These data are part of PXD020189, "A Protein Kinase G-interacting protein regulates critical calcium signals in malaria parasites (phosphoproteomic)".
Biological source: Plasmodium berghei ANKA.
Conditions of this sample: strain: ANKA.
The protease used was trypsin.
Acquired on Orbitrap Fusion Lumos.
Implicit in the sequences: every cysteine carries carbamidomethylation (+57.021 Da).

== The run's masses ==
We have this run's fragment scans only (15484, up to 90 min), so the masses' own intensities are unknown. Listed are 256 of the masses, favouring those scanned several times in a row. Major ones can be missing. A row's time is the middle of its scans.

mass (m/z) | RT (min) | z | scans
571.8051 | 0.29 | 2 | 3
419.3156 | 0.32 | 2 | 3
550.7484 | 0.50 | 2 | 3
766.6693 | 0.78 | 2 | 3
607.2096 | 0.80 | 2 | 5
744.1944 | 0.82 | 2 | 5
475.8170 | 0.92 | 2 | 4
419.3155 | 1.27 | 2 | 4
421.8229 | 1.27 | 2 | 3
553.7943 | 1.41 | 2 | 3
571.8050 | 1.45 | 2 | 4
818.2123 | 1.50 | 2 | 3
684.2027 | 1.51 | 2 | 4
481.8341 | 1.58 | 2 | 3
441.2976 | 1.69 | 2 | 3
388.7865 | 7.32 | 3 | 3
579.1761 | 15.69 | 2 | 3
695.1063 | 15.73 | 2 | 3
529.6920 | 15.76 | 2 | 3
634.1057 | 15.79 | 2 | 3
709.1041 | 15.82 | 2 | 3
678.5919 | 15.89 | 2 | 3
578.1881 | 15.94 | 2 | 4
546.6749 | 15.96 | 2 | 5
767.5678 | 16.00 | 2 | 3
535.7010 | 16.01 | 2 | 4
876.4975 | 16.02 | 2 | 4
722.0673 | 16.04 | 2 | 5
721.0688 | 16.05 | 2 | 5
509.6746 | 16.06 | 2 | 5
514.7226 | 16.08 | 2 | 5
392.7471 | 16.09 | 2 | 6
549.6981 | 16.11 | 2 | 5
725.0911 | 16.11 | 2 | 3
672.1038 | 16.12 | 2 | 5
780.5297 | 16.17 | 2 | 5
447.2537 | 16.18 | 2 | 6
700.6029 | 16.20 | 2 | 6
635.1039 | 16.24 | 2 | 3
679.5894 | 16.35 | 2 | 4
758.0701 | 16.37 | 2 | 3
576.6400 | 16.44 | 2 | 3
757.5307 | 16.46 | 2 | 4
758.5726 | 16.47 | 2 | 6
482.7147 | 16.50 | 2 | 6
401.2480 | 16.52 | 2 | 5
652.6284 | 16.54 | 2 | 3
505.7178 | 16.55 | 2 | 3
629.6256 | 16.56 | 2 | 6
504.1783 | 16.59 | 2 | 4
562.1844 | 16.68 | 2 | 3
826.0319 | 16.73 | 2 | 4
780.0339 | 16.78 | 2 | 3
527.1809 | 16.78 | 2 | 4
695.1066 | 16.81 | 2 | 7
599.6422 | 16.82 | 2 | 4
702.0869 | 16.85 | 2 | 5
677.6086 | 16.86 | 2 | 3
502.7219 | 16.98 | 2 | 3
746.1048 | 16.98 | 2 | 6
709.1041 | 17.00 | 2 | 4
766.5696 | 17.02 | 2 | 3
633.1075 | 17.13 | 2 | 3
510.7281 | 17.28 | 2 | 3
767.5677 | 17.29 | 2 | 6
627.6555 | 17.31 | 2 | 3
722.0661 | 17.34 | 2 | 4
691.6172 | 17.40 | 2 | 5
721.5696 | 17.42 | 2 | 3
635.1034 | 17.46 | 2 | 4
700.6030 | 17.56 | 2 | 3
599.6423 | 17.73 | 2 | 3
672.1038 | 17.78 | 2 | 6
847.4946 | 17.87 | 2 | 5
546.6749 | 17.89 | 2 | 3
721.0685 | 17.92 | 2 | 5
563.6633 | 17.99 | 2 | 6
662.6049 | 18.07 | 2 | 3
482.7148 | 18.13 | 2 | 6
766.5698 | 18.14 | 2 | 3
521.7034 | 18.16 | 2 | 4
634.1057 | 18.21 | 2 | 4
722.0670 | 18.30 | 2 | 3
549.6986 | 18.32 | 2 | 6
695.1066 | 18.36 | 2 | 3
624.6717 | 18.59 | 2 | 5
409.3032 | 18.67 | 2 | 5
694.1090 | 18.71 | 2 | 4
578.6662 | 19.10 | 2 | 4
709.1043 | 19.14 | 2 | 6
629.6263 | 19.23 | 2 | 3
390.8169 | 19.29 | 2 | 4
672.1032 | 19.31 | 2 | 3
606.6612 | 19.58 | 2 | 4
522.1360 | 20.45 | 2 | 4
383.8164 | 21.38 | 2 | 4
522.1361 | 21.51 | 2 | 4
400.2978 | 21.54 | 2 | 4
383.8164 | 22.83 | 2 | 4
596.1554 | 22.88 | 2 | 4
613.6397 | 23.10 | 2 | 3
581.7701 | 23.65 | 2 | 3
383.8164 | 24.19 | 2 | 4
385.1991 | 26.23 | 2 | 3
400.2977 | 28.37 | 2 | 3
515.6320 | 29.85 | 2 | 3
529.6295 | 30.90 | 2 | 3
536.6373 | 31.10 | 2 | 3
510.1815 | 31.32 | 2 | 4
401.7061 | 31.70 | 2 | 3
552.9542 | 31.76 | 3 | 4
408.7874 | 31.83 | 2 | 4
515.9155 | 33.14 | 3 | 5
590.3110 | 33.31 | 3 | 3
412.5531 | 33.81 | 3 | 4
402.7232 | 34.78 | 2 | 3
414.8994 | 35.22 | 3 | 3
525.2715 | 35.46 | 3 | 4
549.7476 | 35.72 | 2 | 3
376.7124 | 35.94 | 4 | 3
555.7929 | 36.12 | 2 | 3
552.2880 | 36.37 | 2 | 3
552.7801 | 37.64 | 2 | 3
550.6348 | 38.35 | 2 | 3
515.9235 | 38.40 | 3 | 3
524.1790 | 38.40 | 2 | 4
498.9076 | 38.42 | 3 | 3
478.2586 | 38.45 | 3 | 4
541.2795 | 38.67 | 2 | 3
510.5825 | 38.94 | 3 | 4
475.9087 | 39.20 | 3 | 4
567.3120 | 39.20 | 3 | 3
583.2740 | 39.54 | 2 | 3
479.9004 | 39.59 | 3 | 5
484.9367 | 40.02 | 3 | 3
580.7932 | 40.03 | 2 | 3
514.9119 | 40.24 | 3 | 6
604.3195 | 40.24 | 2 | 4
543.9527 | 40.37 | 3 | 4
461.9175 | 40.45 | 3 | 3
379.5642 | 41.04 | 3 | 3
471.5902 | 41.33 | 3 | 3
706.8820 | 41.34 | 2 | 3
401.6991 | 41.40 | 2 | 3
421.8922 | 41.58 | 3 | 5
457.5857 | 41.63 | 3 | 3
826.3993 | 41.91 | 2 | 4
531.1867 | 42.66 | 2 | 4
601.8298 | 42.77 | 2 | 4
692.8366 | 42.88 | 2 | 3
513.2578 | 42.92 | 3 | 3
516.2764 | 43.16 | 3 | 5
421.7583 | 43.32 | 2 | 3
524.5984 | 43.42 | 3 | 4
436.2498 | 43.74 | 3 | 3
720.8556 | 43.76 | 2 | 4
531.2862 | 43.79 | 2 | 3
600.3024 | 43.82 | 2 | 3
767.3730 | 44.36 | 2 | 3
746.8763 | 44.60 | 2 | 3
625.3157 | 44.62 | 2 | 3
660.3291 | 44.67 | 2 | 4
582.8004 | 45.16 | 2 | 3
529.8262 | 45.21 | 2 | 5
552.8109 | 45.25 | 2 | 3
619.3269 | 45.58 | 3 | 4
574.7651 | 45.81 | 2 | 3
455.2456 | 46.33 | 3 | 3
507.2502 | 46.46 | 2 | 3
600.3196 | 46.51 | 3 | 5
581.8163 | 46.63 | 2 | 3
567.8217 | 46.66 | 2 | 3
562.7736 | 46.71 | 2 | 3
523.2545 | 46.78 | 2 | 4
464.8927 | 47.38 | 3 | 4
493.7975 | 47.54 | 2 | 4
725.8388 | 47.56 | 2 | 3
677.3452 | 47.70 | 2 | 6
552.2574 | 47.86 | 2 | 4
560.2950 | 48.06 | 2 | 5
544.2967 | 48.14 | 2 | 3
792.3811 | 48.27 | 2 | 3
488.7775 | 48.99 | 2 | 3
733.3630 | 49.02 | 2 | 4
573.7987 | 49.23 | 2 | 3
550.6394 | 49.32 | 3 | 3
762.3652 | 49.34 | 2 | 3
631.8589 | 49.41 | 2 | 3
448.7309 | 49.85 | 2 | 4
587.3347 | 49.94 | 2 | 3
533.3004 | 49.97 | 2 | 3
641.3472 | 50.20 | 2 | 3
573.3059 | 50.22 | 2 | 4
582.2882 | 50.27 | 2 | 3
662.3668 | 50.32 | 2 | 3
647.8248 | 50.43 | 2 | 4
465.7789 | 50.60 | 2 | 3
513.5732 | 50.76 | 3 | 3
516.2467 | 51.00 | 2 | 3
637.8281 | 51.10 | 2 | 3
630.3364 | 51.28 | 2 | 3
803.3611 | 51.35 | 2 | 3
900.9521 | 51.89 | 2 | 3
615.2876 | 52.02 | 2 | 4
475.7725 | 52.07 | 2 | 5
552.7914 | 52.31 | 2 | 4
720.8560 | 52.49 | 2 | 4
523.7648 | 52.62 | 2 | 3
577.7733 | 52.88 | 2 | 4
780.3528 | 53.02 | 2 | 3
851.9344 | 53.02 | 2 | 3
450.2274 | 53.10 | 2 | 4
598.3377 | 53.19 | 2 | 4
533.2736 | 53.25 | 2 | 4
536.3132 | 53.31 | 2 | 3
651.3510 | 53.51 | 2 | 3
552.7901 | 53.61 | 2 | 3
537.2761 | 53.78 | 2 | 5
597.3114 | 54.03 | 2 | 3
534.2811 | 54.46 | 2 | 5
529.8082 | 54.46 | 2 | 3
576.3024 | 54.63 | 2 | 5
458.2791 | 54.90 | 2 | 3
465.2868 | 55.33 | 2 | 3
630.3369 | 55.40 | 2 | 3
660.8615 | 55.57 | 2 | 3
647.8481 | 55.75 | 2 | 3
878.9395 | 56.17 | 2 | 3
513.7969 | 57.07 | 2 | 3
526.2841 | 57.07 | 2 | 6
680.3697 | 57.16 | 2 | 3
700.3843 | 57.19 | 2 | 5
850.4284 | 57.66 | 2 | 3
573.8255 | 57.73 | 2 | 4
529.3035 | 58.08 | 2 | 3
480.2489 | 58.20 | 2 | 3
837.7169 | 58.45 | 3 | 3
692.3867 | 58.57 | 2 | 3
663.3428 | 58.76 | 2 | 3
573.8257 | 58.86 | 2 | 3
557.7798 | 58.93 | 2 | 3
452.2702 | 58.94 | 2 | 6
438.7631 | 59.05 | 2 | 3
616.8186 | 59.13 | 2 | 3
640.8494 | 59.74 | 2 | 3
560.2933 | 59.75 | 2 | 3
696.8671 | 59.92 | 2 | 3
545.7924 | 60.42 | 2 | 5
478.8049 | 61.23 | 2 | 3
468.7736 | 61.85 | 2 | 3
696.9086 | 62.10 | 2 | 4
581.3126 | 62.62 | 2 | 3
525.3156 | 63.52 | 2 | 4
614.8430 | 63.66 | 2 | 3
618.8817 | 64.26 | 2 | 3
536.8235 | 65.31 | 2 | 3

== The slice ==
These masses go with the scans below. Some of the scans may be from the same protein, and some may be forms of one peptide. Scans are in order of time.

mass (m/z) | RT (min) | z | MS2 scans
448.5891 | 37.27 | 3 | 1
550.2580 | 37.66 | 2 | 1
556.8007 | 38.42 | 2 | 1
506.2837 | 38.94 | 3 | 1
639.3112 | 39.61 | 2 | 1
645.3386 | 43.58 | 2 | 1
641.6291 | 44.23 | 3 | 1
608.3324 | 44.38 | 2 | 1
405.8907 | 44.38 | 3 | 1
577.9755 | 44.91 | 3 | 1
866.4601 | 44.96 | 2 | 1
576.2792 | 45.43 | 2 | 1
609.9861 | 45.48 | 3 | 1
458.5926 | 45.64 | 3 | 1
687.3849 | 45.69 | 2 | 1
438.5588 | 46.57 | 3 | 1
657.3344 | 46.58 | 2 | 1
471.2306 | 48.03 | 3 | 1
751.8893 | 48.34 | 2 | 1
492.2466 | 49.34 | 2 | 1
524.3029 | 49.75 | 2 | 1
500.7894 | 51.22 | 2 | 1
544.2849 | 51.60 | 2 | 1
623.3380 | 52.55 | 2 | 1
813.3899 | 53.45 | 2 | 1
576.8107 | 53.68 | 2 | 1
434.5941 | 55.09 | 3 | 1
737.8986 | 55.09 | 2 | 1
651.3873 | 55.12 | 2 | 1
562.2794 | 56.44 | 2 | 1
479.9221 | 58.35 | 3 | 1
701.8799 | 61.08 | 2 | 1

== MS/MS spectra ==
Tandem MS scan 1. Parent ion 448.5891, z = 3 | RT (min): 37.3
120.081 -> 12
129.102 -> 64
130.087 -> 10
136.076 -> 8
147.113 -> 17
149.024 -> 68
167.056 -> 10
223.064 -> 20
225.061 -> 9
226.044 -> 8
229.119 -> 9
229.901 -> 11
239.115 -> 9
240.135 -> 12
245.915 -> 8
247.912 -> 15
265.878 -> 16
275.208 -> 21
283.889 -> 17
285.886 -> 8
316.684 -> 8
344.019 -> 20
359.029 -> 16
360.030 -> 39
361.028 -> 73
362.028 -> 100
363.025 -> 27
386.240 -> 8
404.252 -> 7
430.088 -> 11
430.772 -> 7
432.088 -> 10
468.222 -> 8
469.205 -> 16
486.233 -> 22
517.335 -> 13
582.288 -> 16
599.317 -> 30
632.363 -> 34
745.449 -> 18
Potential peptides:
#1 KNNELLDLEKK (confidence 0.99)
Assigned peaks: 147.11 y1 | 275.21 y2 | 404.25 y3 | 517.34 y4 | 632.36 y5 | 316.68 y5²⁺ | 745.45 y6 | 486.23 b4 | 599.32 b5 | 129.10 y1-H2O | 130.09 y1-NH3 | 386.24 y3-H2O | 468.22 b4-H2O | 469.21 b4-NH3 | 582.29 b5-NH3

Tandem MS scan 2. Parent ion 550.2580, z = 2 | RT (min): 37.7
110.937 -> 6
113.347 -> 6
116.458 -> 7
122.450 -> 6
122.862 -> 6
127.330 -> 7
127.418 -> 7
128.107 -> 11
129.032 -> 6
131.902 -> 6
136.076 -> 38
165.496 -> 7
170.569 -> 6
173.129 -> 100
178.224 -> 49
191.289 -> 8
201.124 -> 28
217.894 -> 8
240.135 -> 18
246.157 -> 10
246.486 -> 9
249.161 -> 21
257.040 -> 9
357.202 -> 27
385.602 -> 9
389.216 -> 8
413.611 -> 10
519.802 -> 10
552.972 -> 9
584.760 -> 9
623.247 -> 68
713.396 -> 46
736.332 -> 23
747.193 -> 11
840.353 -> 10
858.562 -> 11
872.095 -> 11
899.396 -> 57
Potential peptides:
#1 SIYLSCNDK (confidence 0.90)
Assigned peaks: 623.25 y5 | 736.33 y6 | 899.40 y7 | 201.12 b2 | 173.13 a2 | 136.08 Imm-Y

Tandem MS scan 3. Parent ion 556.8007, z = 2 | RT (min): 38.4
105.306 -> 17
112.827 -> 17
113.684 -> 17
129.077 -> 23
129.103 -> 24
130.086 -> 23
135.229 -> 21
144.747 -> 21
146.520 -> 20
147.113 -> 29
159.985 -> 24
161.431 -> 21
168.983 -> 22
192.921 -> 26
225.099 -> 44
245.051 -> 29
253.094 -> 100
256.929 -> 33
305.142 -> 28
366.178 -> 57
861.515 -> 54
Potential peptides:
#1 DHIASSEILK (confidence 0.60)
Assigned peaks: 147.11 y1 | 253.09 b2 | 366.18 b3 | 129.10 y1-H2O | 130.09 y1-NH3 | 225.10 a2

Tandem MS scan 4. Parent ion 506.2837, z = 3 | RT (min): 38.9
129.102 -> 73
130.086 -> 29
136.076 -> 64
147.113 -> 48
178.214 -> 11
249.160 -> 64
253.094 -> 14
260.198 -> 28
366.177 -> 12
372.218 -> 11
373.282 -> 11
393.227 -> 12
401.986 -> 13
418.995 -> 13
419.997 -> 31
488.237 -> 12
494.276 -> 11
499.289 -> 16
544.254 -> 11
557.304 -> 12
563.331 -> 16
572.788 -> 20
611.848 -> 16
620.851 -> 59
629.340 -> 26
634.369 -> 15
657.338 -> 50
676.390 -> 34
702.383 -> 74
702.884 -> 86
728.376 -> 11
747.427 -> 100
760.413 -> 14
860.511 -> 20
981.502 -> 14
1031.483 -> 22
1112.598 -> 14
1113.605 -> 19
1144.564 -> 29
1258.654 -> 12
Potential peptides:
#1 IYKDHIASSEILK (confidence 0.99)
Assigned peaks: 147.11 y1 | 260.20 y2 | 373.28 y3 | 676.39 y6 | 747.43 y7 | 860.51 y8 | 499.29 y9²⁺ | 1112.60 y10 | 620.85 y11²⁺ | 702.38 y12²⁺ | 657.34 b5 | 1144.56 b10 | 572.79 b10²⁺ | 129.10 y1-H2O | 130.09 y1-NH3 | 611.85 y11-H2O²⁺ | 249.16 a2 | 629.34 a5 | 253.09 internal DH | 366.18 internal DHI | 494.28 internal KDHI | 544.25 internal YKDH | 136.08 Imm-Y | 702.88 y12²⁺ 13C | 1113.61 y10 13C

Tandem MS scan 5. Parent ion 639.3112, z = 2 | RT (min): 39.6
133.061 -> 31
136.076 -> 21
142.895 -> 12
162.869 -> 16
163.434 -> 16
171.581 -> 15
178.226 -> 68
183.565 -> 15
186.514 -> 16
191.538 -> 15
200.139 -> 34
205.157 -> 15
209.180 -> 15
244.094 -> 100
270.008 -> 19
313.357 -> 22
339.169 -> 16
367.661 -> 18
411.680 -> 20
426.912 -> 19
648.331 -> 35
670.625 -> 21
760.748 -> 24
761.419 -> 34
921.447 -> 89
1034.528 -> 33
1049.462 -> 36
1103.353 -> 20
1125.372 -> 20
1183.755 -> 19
Potential peptides:
#1 DQICLSNSNVK (confidence 0.90)
Assigned peaks: 648.33 y6 | 761.42 y7 | 921.45 y8 | 1034.53 y9 | 244.09 b2 | 339.17 b3-H2O

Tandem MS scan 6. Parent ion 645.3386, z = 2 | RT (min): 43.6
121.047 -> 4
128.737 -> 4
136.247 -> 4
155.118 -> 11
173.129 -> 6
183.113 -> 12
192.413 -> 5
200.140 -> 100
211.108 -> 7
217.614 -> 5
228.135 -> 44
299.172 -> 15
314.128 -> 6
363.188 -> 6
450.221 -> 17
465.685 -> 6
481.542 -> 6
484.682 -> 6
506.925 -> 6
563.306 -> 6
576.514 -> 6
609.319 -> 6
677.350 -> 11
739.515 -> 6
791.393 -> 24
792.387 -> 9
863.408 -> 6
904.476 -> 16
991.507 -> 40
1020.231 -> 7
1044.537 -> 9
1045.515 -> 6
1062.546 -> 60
Potential peptides:
#1 NLASINNISSEK (confidence 0.99)
Assigned peaks: 363.19 y3 | 450.22 y4 | 563.31 y5 | 677.35 y6 | 791.39 y7 | 904.48 y8 | 991.51 y9 | 1062.55 y10 | 228.14 b2 | 299.17 b3 | 1044.54 y10-H2O | 1045.52 y10-NH3 | 211.11 b2-NH3 | 200.14 a2

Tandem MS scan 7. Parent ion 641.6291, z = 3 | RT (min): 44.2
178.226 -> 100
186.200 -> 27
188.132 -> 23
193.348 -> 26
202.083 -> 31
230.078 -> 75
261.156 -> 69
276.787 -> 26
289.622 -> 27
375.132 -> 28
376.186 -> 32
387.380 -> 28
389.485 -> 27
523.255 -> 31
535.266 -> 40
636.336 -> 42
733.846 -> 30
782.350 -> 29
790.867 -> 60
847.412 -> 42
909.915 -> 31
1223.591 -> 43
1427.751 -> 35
Potential peptides:
#1 NDLNNETNEDKLFDGGK (confidence 0.99)
Assigned peaks: 261.16 y3 | 376.19 y4 | 523.26 y5 | 636.34 y6 | 1223.59 y11 | 733.85 y13²⁺ | 790.87 y14²⁺ | 847.41 y15²⁺ | 230.08 b2 | 782.35 y14-NH3²⁺ | 202.08 a2

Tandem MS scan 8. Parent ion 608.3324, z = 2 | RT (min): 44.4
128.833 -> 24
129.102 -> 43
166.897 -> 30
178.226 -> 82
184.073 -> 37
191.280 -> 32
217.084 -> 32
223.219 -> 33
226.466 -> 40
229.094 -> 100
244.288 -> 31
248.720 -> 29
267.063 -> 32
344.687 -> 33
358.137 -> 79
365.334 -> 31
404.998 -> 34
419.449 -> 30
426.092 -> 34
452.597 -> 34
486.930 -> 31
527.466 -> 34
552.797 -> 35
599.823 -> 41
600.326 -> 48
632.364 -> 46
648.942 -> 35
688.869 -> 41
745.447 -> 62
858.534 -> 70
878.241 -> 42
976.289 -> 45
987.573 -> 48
Relative to scan 1, this peptide measures about 128.10 Da lighter. Recurring here: that scan's y5 and y6. Shifted by that mass: scan 1's b4 to 358.14 (b3 here).
Potential peptides:
#1 NNELLDLEKK (confidence 0.90)
Assigned peaks: 632.36 y5 | 745.45 y6 | 858.53 y7 | 987.57 y8 | 229.09 b2 | 358.14 b3 | 129.10 y1-H2O | 599.82 parent-NH3²⁺ | 600.33 parent-NH3²⁺ 13C

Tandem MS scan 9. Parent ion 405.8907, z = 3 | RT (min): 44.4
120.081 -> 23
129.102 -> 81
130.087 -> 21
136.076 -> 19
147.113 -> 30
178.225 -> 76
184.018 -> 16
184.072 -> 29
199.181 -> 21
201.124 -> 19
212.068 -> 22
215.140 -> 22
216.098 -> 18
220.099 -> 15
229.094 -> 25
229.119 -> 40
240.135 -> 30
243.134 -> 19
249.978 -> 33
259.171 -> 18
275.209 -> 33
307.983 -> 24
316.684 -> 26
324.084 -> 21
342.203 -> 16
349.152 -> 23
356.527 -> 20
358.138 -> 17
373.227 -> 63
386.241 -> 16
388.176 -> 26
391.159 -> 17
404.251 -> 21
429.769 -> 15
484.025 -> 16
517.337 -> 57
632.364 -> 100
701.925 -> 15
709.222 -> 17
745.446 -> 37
The same neutral mass as scan 8, in a different charge state and at about the same time. Shared peaks include scan 8's b2, b3, y5 and y6.
Potential peptides:
#1 NNELLDLEKK (confidence 0.99)
Assigned peaks: 147.11 y1 | 275.21 y2 | 404.25 y3 | 517.34 y4 | 259.17 y4²⁺ | 632.36 y5 | 316.68 y5²⁺ | 745.45 y6 | 373.23 y6²⁺ | 429.77 y7²⁺ | 229.09 b2 | 358.14 b3 | 129.10 y1-H2O | 130.09 y1-NH3 | 386.24 y3-H2O | 212.07 b2-NH3 | 201.12 internal LD-CO | 215.14 internal EL-CO | 229.12 internal LD | 243.13 internal EL | 342.20 internal LLD

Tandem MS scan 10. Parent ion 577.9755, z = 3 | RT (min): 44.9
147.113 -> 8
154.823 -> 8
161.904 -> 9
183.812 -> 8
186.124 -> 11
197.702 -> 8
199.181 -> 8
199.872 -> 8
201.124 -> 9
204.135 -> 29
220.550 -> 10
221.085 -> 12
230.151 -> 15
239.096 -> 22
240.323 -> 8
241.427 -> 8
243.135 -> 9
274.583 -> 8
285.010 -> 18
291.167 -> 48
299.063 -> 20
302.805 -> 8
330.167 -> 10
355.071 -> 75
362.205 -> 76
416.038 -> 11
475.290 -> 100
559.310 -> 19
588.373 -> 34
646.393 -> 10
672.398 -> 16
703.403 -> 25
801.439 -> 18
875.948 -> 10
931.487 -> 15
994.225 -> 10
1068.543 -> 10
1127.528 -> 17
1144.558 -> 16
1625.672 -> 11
Potential peptides:
#1 TKIESIENNDIIASGK (confidence 0.99)
Assigned peaks: 147.11 y1 | 204.14 y2 | 291.17 y3 | 362.21 y4 | 475.29 y5 | 588.37 y6 | 703.40 y7 | 931.49 y9 | 230.15 b2 | 559.31 b5 | 672.40 b6 | 801.44 b7 | 1144.56 b10 | 186.12 y2-H2O | 1127.53 b10-NH3 | 201.12 internal SI | 243.14 internal IE | 330.17 internal IES

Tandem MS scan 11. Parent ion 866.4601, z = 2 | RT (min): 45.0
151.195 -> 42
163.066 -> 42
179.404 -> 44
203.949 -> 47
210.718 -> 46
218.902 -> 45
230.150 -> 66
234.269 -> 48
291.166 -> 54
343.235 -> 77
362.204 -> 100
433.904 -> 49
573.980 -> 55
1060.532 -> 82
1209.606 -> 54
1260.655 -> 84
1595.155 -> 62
The same neutral mass as scan 10, in a different charge state and at about the same time. Recurring here: that scan's b2, y3 and y4.
Potential peptides:
#1 TKIESIENNDIIASGK (confidence 0.90)
Assigned peaks: 291.17 y3 | 362.20 y4 | 1060.53 y10 | 1260.66 y12 | 230.15 b2 | 343.24 b3

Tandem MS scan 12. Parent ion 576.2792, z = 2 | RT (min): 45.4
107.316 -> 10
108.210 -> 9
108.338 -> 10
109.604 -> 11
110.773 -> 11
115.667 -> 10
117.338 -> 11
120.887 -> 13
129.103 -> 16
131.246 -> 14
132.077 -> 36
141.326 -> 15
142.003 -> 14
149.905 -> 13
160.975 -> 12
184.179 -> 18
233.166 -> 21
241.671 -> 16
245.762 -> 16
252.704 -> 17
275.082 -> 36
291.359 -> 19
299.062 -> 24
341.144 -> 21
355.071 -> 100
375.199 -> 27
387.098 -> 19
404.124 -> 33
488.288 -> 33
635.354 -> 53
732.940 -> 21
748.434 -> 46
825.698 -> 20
Potential peptides:
#1 NCEIFLNNK (confidence 0.99)
Assigned peaks: 375.20 y3 | 488.29 y4 | 635.35 y5 | 748.43 y6 | 275.08 b2 | 404.12 b3 | 129.10 y1-H2O | 387.10 b3-NH3

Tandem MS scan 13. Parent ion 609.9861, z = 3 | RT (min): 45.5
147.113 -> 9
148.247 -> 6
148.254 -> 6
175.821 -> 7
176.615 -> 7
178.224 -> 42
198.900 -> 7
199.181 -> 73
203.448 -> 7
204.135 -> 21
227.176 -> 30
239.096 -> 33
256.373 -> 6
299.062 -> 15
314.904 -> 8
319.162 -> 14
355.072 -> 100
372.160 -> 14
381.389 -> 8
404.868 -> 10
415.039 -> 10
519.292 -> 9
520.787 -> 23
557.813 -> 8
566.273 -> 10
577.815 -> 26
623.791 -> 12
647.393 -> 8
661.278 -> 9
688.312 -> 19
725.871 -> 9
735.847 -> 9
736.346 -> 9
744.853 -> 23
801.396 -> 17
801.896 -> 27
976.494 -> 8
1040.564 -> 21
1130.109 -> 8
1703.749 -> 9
Potential peptides:
#1 IIIIEDNDKNLNNN[+0.9840]GK (confidence 0.95)
Assigned peaks: 147.11 y1 | 204.14 y2 | 319.16 y3 | 566.27 y10²⁺ | 623.79 y11²⁺ | 688.31 y12²⁺ | 744.85 y13²⁺ | 801.40 y14²⁺ | 227.18 b2 | 735.85 y13-H2O²⁺ | 736.35 y13-NH3²⁺ | 199.18 a2 | 801.90 y14²⁺ 13C

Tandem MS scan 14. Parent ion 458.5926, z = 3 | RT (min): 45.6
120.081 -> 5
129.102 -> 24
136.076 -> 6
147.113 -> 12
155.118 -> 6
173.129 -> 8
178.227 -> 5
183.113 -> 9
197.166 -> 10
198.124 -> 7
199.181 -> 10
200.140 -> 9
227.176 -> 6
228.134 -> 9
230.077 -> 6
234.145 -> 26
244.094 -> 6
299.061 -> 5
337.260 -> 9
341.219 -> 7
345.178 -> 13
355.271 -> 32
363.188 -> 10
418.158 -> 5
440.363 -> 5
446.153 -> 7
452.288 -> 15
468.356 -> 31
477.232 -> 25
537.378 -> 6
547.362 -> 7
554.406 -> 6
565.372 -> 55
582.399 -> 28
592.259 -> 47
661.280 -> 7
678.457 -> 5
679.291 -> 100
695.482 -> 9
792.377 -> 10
Potential peptides:
#1 KLILNISDNESK (confidence 0.99)
Assigned peaks: 147.11 y1 | 234.15 y2 | 363.19 y3 | 477.23 y4 | 592.26 y5 | 679.29 y6 | 792.38 y7 | 355.27 b3 | 468.36 b4 | 582.40 b5 | 695.48 b6 | 129.10 y1-H2O | 345.18 y3-H2O | 661.28 y6-H2O | 337.26 b3-H2O | 565.37 b5-NH3 | 678.46 b6-NH3 | 440.36 a4 | 554.41 a5 | 199.18 internal LI-CO | 200.14 internal LN-CO | 227.18 internal LI | 228.13 internal LN | 230.08 internal DN | 244.09 internal NE | 341.22 internal ILN | 446.15 internal SDNE

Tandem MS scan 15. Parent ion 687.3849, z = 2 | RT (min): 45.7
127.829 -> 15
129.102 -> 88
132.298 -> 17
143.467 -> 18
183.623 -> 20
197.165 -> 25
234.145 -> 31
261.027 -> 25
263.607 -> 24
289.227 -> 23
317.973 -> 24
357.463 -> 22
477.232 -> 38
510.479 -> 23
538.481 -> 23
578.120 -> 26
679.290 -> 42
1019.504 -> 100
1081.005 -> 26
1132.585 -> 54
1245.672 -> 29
Same neutral mass as scan 14, at another charge and at about the same time. Recurring here: that scan's y2, y4 and y6.
Potential peptides:
#1 KLILNISDNESK (confidence 0.99)
Assigned peaks: 234.15 y2 | 477.23 y4 | 679.29 y6 | 1019.50 y9 | 1132.59 y10 | 1245.67 y11 | 129.10 y1-H2O

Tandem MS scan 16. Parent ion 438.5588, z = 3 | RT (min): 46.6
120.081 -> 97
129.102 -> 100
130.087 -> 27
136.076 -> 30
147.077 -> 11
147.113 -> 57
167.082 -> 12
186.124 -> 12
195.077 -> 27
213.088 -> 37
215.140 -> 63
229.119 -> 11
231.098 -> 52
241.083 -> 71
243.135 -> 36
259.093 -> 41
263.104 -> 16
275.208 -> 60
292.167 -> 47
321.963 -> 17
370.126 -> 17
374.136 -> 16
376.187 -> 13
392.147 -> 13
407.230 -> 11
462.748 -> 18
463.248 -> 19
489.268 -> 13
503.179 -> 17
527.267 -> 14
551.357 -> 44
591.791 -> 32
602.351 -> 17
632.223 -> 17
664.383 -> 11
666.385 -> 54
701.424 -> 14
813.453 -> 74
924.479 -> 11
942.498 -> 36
Potential peptides:
#1 IEEEFDLYKK (confidence 0.99)
Assigned peaks: 147.11 y1 | 275.21 y2 | 551.36 y4 | 666.39 y5 | 813.45 y6 | 407.23 y6²⁺ | 942.50 y7 | 243.14 b2 | 129.10 y1-H2O | 130.09 y1-NH3 | 924.48 y7-H2O | 462.75 y7-H2O²⁺ | 527.27 y8-H2O²⁺ | 591.79 y9-H2O²⁺ | 215.14 a2 | 229.12 internal DL | 231.10 internal EE-CO | 241.08 internal EE-H2O | 259.09 internal EE | 263.10 internal FD | 292.17 internal YK | 374.14 internal EFD-H2O | 376.19 internal FDL | 392.15 internal EFD | 120.08 Imm-F | 136.08 Imm-Y | 463.25 y7-H2O²⁺ 13C

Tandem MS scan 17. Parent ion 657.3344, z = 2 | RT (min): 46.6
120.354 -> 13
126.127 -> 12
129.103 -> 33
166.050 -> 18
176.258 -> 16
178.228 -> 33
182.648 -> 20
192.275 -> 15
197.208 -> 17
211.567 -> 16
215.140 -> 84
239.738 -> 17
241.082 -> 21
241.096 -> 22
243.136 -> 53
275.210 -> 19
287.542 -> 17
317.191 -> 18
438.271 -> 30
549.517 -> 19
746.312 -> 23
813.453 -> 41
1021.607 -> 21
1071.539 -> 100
Same neutral mass as scan 16, in a different charge state and at about the same time. Recurring here: scan 16's b2, y2 and y6.
Potential peptides:
#1 IEEEFDLYKK (confidence 0.90)
Assigned peaks: 275.21 y2 | 438.27 y3 | 813.45 y6 | 1071.54 y8 | 243.14 b2 | 129.10 y1-H2O | 215.14 a2

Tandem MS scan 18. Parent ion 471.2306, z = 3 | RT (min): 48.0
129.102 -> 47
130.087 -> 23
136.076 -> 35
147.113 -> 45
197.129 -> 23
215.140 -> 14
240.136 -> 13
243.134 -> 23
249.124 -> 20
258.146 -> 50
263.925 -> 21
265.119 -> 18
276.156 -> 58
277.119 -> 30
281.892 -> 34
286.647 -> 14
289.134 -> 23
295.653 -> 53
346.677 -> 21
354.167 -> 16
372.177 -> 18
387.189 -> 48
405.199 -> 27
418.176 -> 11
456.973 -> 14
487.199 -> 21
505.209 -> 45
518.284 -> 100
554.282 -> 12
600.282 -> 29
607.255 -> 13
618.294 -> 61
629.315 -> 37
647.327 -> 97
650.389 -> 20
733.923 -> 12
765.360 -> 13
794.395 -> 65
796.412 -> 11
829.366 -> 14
Potential peptides:
#1 CKESLFELEEK (confidence 0.99)
Assigned peaks: 147.11 y1 | 276.16 y2 | 405.20 y3 | 518.28 y4 | 647.33 y5 | 794.40 y6 | 289.13 b2 | 418.18 b3 | 505.21 b4 | 618.29 b5 | 765.36 b6 | 129.10 y1-H2O | 130.09 y1-NH3 | 258.15 y2-H2O | 387.19 y3-H2O | 629.32 y5-H2O | 487.20 b4-H2O | 600.28 b5-H2O | 215.14 internal EL-CO | 243.13 internal EL | 249.12 internal FE-CO | 277.12 internal FE | 354.17 internal ELE-H2O | 372.18 internal ELE

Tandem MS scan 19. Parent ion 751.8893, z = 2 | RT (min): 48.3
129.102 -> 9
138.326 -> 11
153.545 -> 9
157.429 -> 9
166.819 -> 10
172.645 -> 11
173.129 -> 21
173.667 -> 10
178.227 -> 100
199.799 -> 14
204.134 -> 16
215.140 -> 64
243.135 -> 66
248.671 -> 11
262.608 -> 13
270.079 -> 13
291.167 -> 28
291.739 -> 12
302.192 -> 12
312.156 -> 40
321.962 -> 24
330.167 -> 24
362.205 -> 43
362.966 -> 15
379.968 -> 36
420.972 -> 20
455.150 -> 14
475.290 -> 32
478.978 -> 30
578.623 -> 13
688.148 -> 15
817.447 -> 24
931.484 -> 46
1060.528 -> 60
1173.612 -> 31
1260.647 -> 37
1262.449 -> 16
Against scan 10, this peptide measures about 229.14 Da lighter. The peaks in common include that scan's y2, y3, y4, y5 and y9. Shifted by that mass: scan 10's b5 to 330.17 (b3 here).
Potential peptides:
#1 IESIENNDIIASGK (confidence 0.99)
Assigned peaks: 204.13 y2 | 291.17 y3 | 362.21 y4 | 475.29 y5 | 817.45 y8 | 931.48 y9 | 1060.53 y10 | 1173.61 y11 | 1260.65 y12 | 243.14 b2 | 330.17 b3 | 129.10 y1-H2O | 312.16 b3-H2O | 215.14 a2

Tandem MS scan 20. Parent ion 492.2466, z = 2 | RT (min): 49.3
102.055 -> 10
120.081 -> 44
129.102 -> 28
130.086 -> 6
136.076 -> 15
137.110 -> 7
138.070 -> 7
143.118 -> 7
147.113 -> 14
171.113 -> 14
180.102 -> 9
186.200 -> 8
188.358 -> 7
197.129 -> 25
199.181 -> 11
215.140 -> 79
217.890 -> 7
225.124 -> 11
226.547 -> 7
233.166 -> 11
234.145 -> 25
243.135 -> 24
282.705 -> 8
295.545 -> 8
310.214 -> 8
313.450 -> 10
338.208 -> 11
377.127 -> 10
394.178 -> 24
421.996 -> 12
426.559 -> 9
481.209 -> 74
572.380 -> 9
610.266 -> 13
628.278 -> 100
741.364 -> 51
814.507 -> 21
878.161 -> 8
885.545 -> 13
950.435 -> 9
Potential peptides:
#1 ELLFSCSK (confidence 0.99)
Assigned peaks: 147.11 y1 | 234.15 y2 | 394.18 y3 | 481.21 y4 | 628.28 y5 | 741.36 y6 | 243.14 b2 | 129.10 y1-H2O | 130.09 y1-NH3 | 610.27 y5-H2O | 225.12 b2-H2O | 338.21 b3-H2O | 102.06 a1 | 215.14 a2 | 120.08 Imm-F

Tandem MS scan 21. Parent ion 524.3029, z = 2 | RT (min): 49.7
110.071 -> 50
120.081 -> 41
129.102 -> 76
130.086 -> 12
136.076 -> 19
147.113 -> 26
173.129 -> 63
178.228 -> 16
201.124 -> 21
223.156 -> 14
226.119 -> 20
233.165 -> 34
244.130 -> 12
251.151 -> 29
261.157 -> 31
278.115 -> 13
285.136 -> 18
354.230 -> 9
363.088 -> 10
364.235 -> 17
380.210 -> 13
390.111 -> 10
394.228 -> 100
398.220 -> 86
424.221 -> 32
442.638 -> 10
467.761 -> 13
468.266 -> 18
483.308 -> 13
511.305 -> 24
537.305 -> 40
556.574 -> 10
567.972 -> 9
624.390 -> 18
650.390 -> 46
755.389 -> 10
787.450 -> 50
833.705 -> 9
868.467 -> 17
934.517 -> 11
Potential peptides:
#1 LFHILYNK (confidence 0.99)
Assigned peaks: 147.11 y1 | 424.22 y3 | 537.31 y4 | 650.39 y5 | 934.52 y7 | 467.76 y7²⁺ | 261.16 b2 | 398.22 b3 | 511.31 b4 | 624.39 b5 | 787.45 b6 | 394.23 b6²⁺ | 129.10 y1-H2O | 130.09 y1-NH3 | 244.13 y2-NH3 | 380.21 b3-H2O | 233.17 a2 | 483.31 a4 | 223.16 internal HI-CO | 251.15 internal HI | 278.12 internal YN | 285.14 internal FH | 364.24 internal HIL | 110.07 Imm-H | 120.08 Imm-F | 136.08 Imm-Y

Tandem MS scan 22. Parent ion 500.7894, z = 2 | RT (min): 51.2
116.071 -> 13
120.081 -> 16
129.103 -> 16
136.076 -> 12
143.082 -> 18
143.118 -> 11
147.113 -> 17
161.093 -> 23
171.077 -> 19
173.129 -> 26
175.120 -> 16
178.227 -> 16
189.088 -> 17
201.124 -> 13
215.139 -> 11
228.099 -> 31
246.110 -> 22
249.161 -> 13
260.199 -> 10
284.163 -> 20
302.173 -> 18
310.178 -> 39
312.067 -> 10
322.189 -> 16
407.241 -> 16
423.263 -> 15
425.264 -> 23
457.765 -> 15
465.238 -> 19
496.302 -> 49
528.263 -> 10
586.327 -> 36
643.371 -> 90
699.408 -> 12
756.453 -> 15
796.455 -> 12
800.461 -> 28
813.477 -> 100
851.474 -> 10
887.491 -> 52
Potential peptides:
#1 ISTIYIYK (confidence 0.99)
Assigned peaks: 147.11 y1 | 310.18 y2 | 423.26 y3 | 586.33 y4 | 699.41 y5 | 800.46 y6 | 887.49 y7 | 201.12 b2 | 302.17 b3 | 129.10 y1-H2O | 284.16 b3-H2O | 173.13 a2 | 465.24 internal STIY | 136.08 Imm-Y

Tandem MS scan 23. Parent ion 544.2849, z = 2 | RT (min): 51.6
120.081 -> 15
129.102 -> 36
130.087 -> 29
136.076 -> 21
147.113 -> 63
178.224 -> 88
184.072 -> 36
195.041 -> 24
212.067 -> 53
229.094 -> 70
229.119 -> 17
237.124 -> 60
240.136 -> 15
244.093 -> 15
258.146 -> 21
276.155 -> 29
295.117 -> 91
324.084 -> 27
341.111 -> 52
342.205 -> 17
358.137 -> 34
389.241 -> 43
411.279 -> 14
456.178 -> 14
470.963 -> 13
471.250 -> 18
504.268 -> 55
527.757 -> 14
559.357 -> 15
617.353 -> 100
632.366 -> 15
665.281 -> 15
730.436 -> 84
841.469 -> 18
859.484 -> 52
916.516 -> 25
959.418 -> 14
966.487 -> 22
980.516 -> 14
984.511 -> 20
Compared with scan 8, this peptide measures about 128.10 Da lighter. The peaks in common include scan 8's b2 and b3. Shifted by that mass: scan 8's y5 to 504.27 (y4 here), y6 to 617.35 (y5 here), y7 to 730.44 (y6 here), y8 to 859.48 (y7 here).
Potential peptides:
#1 NNELLDLEK (confidence 0.99)
Assigned peaks: 147.11 y1 | 276.16 y2 | 389.24 y3 | 504.27 y4 | 617.35 y5 | 730.44 y6 | 859.48 y7 | 229.09 b2 | 358.14 b3 | 129.10 y1-H2O | 130.09 y1-NH3 | 258.15 y2-H2O | 841.47 y7-H2O | 212.07 b2-NH3 | 341.11 b3-NH3 | 229.12 internal LD | 244.09 internal NE | 342.21 internal LLD | 471.25 internal ELLD

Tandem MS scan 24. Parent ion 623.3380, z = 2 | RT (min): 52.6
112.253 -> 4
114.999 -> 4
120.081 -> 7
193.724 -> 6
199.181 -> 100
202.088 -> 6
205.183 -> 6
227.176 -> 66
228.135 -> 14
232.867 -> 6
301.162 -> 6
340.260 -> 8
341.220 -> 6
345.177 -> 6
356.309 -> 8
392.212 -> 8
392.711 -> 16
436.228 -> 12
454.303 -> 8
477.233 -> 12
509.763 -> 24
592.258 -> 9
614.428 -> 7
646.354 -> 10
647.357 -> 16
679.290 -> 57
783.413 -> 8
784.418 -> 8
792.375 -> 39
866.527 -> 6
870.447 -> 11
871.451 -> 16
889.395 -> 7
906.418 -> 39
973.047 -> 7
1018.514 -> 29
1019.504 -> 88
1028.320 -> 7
Compared with scan 15, this peptide measures about 128.09 Da lighter. Recurring here: that scan's y4, y6 and y9.
Potential peptides:
#1 LILNISDNESK (confidence 0.99)
Assigned peaks: 477.23 y4 | 592.26 y5 | 679.29 y6 | 792.38 y7 | 906.42 y8 | 1019.50 y9 | 227.18 b2 | 340.26 b3 | 454.30 b4 | 345.18 y3-H2O | 889.40 y8-NH3 | 199.18 a2 | 228.14 internal LN | 341.22 internal ILN

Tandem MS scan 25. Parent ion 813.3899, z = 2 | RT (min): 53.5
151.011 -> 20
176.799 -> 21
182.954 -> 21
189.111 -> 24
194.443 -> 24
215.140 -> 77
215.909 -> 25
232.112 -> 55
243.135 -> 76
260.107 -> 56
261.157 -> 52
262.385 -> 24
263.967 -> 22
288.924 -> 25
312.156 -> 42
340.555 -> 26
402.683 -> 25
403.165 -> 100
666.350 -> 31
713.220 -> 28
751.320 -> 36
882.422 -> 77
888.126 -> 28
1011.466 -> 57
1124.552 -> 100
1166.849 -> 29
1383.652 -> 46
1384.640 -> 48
Potential peptides:
#1 IECVLESEYEINK (confidence 0.99)
Assigned peaks: 261.16 y2 | 666.35 y5 | 882.42 y7 | 1011.47 y8 | 1124.55 y9 | 1383.65 y11 | 243.14 b2 | 403.17 b3 | 215.14 a2 | 232.11 internal CV-CO | 260.11 internal CV

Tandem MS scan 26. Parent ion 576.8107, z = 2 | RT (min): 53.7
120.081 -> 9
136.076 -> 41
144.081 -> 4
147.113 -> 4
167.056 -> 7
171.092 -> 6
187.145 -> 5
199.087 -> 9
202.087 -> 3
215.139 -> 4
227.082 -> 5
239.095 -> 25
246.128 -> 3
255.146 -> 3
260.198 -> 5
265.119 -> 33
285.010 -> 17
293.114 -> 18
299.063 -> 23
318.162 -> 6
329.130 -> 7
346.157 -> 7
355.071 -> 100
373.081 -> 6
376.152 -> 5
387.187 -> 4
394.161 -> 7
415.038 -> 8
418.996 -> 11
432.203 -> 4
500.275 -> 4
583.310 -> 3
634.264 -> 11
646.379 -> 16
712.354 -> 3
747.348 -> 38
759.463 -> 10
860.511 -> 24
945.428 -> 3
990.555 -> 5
Potential peptides:
#1 YETLGSELIK (confidence 0.99)
Assigned peaks: 147.11 y1 | 260.20 y2 | 646.38 y6 | 759.46 y7 | 860.51 y8 | 293.11 b2 | 394.16 b3 | 376.15 b3-H2O | 265.12 a2 | 387.19 internal LGSE | 136.08 Imm-Y

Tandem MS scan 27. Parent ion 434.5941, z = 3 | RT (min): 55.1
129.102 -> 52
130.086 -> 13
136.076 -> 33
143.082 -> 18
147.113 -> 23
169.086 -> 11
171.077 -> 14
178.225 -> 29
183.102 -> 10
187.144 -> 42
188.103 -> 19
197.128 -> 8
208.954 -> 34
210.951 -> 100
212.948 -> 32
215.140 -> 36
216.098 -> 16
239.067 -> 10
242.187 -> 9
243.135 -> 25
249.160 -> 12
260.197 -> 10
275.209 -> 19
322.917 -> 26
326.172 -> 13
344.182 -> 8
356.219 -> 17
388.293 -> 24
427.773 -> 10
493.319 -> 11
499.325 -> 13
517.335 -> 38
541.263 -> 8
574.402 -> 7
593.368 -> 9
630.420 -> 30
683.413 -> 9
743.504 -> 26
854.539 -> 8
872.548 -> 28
Potential peptides:
#1 NTTLELLELKK (confidence 0.99)
Assigned peaks: 147.11 y1 | 275.21 y2 | 388.29 y3 | 517.34 y4 | 630.42 y5 | 743.50 y6 | 872.55 y7 | 493.32 y8²⁺ | 216.10 b2 | 129.10 y1-H2O | 130.09 y1-NH3 | 499.33 y4-H2O | 854.54 y7-H2O | 427.77 y7-H2O²⁺ | 541.26 b5-H2O | 188.10 a2 | 326.17 internal TLE-H2O | 344.18 internal TLE | 356.22 internal LEL

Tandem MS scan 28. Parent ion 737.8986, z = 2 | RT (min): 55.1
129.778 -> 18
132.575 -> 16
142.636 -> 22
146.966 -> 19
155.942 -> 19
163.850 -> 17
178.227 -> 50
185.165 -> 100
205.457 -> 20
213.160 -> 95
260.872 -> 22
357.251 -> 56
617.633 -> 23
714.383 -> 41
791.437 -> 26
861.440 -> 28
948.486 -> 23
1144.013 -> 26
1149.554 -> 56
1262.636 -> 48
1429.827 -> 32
Potential peptides:
#1 LVISNSFNNEPLK (confidence 0.99)
Assigned peaks: 357.25 y3 | 714.38 y6 | 861.44 y7 | 948.49 y8 | 1149.55 y10 | 1262.64 y11 | 213.16 b2 | 185.17 a2

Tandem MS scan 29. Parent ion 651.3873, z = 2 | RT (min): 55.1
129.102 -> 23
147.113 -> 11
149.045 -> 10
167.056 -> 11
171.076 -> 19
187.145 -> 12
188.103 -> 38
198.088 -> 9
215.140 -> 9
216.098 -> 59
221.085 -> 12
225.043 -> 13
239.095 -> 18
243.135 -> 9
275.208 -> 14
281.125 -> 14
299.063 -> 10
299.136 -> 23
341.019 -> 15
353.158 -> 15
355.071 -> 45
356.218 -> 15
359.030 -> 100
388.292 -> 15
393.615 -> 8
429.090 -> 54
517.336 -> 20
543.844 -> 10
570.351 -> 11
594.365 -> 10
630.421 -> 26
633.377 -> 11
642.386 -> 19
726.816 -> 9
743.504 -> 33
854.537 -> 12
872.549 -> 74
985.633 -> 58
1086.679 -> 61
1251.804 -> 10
The same neutral mass as scan 27, in a different charge state and at about the same time. The peaks in common include scan 27's b2, y1, y2, y3, y4, y5, y6 and y7.
Potential peptides:
#1 NTTLELLELKK (confidence 0.99)
Assigned peaks: 147.11 y1 | 275.21 y2 | 388.29 y3 | 517.34 y4 | 630.42 y5 | 743.50 y6 | 872.55 y7 | 985.63 y8 | 1086.68 y9 | 543.84 y9²⁺ | 594.37 y10²⁺ | 216.10 b2 | 129.10 y1-H2O | 854.54 y7-H2O | 198.09 b2-H2O | 299.14 b3-H2O | 188.10 a2 | 642.39 parent-H2O²⁺ | 187.15 internal TL-CO | 215.14 internal TL | 243.14 internal LE | 356.22 internal LEL

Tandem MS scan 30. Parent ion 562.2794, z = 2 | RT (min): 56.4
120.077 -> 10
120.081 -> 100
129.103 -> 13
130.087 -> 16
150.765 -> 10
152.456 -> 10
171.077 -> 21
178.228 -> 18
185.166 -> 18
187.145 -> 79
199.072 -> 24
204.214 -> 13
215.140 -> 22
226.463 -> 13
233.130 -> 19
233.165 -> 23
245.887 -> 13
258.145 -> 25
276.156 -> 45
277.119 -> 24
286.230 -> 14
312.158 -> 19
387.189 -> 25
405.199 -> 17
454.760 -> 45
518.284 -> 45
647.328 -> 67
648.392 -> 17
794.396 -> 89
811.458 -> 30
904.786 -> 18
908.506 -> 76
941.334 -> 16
Relative to scan 18, this peptide measures about 288.13 Da lighter. The peaks in common include scan 18's y2, y3, y4, y5 and y6.
Potential peptides:
#1 ESLFELEEK (confidence 0.99)
Assigned peaks: 276.16 y2 | 405.20 y3 | 518.28 y4 | 647.33 y5 | 794.40 y6 | 129.10 y1-H2O | 130.09 y1-NH3 | 258.15 y2-H2O | 387.19 y3-H2O | 199.07 b2-H2O | 312.16 b3-H2O | 277.12 internal FE | 120.08 Imm-F

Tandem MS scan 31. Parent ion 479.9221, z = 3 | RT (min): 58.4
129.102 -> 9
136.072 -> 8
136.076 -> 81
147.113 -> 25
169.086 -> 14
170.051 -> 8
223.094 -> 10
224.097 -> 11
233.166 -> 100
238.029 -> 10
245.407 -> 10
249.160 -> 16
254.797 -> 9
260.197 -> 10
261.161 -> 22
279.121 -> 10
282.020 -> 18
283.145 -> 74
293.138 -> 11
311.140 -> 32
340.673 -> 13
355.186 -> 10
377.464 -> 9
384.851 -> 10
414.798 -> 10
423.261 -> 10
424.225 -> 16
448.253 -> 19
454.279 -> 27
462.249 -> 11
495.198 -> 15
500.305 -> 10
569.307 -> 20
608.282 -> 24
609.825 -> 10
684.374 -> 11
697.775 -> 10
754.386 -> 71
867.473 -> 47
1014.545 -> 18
Potential peptides:
#1 FIYFIGQDGHIK (confidence 0.99)
Assigned peaks: 147.11 y1 | 260.20 y2 | 454.28 y4 | 569.31 y5 | 754.39 y7 | 867.47 y8 | 1014.55 y9 | 261.16 b2 | 424.23 b3 | 684.37 b5 | 129.10 y1-H2O | 340.67 y6-NH3²⁺ | 233.17 a2 | 283.15 internal YF-CO | 311.14 internal YF | 136.08 Imm-Y

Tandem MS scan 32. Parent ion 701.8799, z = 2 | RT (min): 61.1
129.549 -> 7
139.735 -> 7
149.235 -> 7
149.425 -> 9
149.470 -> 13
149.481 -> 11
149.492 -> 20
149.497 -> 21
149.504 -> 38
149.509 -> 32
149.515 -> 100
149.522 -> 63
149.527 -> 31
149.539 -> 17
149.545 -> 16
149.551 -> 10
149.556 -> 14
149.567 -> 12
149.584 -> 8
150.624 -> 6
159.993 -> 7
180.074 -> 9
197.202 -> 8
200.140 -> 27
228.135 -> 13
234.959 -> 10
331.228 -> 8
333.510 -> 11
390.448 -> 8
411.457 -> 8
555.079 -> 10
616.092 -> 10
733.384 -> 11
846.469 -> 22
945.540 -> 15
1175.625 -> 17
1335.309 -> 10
Potential peptides:
#1 NIETVLNNISSAK (confidence 0.90)
Assigned peaks: 733.38 y7 | 846.47 y8 | 945.54 y9 | 1175.63 y11 | 228.14 b2 | 200.14 a2

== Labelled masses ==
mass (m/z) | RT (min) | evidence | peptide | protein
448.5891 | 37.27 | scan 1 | KNNELLDLEKK | WD repeat-containing protein 65, putative (A0A509AL87)
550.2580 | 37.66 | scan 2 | SIYLSCNDK | WD repeat-containing protein 65, putative (A0A509AL87)
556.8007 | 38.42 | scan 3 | DHIASSEILK (uncertain) | WD repeat-containing protein 65, putative (A0A509AL87), if the peptide is right
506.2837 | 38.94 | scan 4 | IYKDHIASSEILK | WD repeat-containing protein 65, putative (A0A509AL87)
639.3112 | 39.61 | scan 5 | DQICLSNSNVK | WD repeat-containing protein 65, putative (A0A509AL87)
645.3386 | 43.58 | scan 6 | NLASINNISSEK | WD repeat-containing protein 65, putative (A0A509AL87)
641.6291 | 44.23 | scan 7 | NDLNNETNEDKLFDGGK | WD repeat-containing protein 65, putative (A0A509AL87)
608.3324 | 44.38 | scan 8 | NNELLDLEKK | WD repeat-containing protein 65, putative (A0A509AL87)
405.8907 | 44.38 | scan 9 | NNELLDLEKK | WD repeat-containing protein 65, putative (A0A509AL87)
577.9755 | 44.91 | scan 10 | TKIESIENNDIIASGK | WD repeat-containing protein 65, putative (A0A509AL87)
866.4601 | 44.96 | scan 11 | TKIESIENNDIIASGK | WD repeat-containing protein 65, putative (A0A509AL87)
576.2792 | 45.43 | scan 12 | NCEIFLNNK | WD repeat-containing protein 65, putative (A0A509AL87)
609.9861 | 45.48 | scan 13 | IIIIEDNDKNLNNN[+0.9840]GK | WD repeat-containing protein 65, putative (A0A509AL87)
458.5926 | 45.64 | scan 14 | KLILNISDNESK | WD repeat-containing protein 65, putative (A0A509AL87)
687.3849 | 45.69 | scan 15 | KLILNISDNESK | WD repeat-containing protein 65, putative (A0A509AL87)
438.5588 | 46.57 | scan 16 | IEEEFDLYKK | WD repeat-containing protein 65, putative (A0A509AL87)
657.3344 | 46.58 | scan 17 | IEEEFDLYKK | WD repeat-containing protein 65, putative (A0A509AL87)
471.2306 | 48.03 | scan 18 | CKESLFELEEK | WD repeat-containing protein 65, putative (A0A509AL87)
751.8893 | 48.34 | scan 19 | IESIENNDIIASGK | WD repeat-containing protein 65, putative (A0A509AL87)
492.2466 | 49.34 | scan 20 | ELLFSCSK | WD repeat-containing protein 65, putative (A0A509AL87)
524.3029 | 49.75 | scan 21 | LFHILYNK | WD repeat-containing protein 65, putative (A0A509AL87)
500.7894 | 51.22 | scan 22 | ISTIYIYK | WD repeat-containing protein 65, putative (A0A509AL87)
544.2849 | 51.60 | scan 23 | NNELLDLEK | WD repeat-containing protein 65, putative (A0A509AL87)
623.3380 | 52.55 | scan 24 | LILNISDNESK | WD repeat-containing protein 65, putative (A0A509AL87)
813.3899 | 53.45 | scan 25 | IECVLESEYEINK | WD repeat-containing protein 65, putative (A0A509AL87)
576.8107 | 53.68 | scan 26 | YETLGSELIK | WD repeat-containing protein 65, putative (A0A509AL87)
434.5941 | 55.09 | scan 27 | NTTLELLELKK | WD repeat-containing protein 65, putative (A0A509AL87)
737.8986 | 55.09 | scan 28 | LVISNSFNNEPLK | WD repeat-containing protein 65, putative (A0A509AL87)
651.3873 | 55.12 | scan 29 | NTTLELLELKK | WD repeat-containing protein 65, putative (A0A509AL87)
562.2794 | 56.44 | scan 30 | ESLFELEEK | WD repeat-containing protein 65, putative (A0A509AL87)
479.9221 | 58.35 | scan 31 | FIYFIGQDGHIK | WD repeat-containing protein 65, putative (A0A509AL87)
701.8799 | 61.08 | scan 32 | NIETVLNNISSAK | WD repeat-containing protein 65, putative (A0A509AL87)

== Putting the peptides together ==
- Scans 1, 2, 4, 5, 6, 7, 8, 9, 10, 11, 12, 13, 14, 15, 16, 17, 18, 19, 20, 21, 22, 23, 24, 25, 26, 27, 28, 29, 30, 31 and 32: 26 peptides of WD repeat-containing protein 65, putative (PBANKA_1035700, A0A509AL87). These scans cover residues 103-114, 163-171, 185-201, 298-310, 368-379, 386-396, 426-451, 472-484, 516-528, 548-555, 584-591, 700-708, 718-730, 782-789, 810-821, 896-911, 969-979, 1034-1044 and 1070-1090 of its 1440 residues. Scan 3 may belong here too.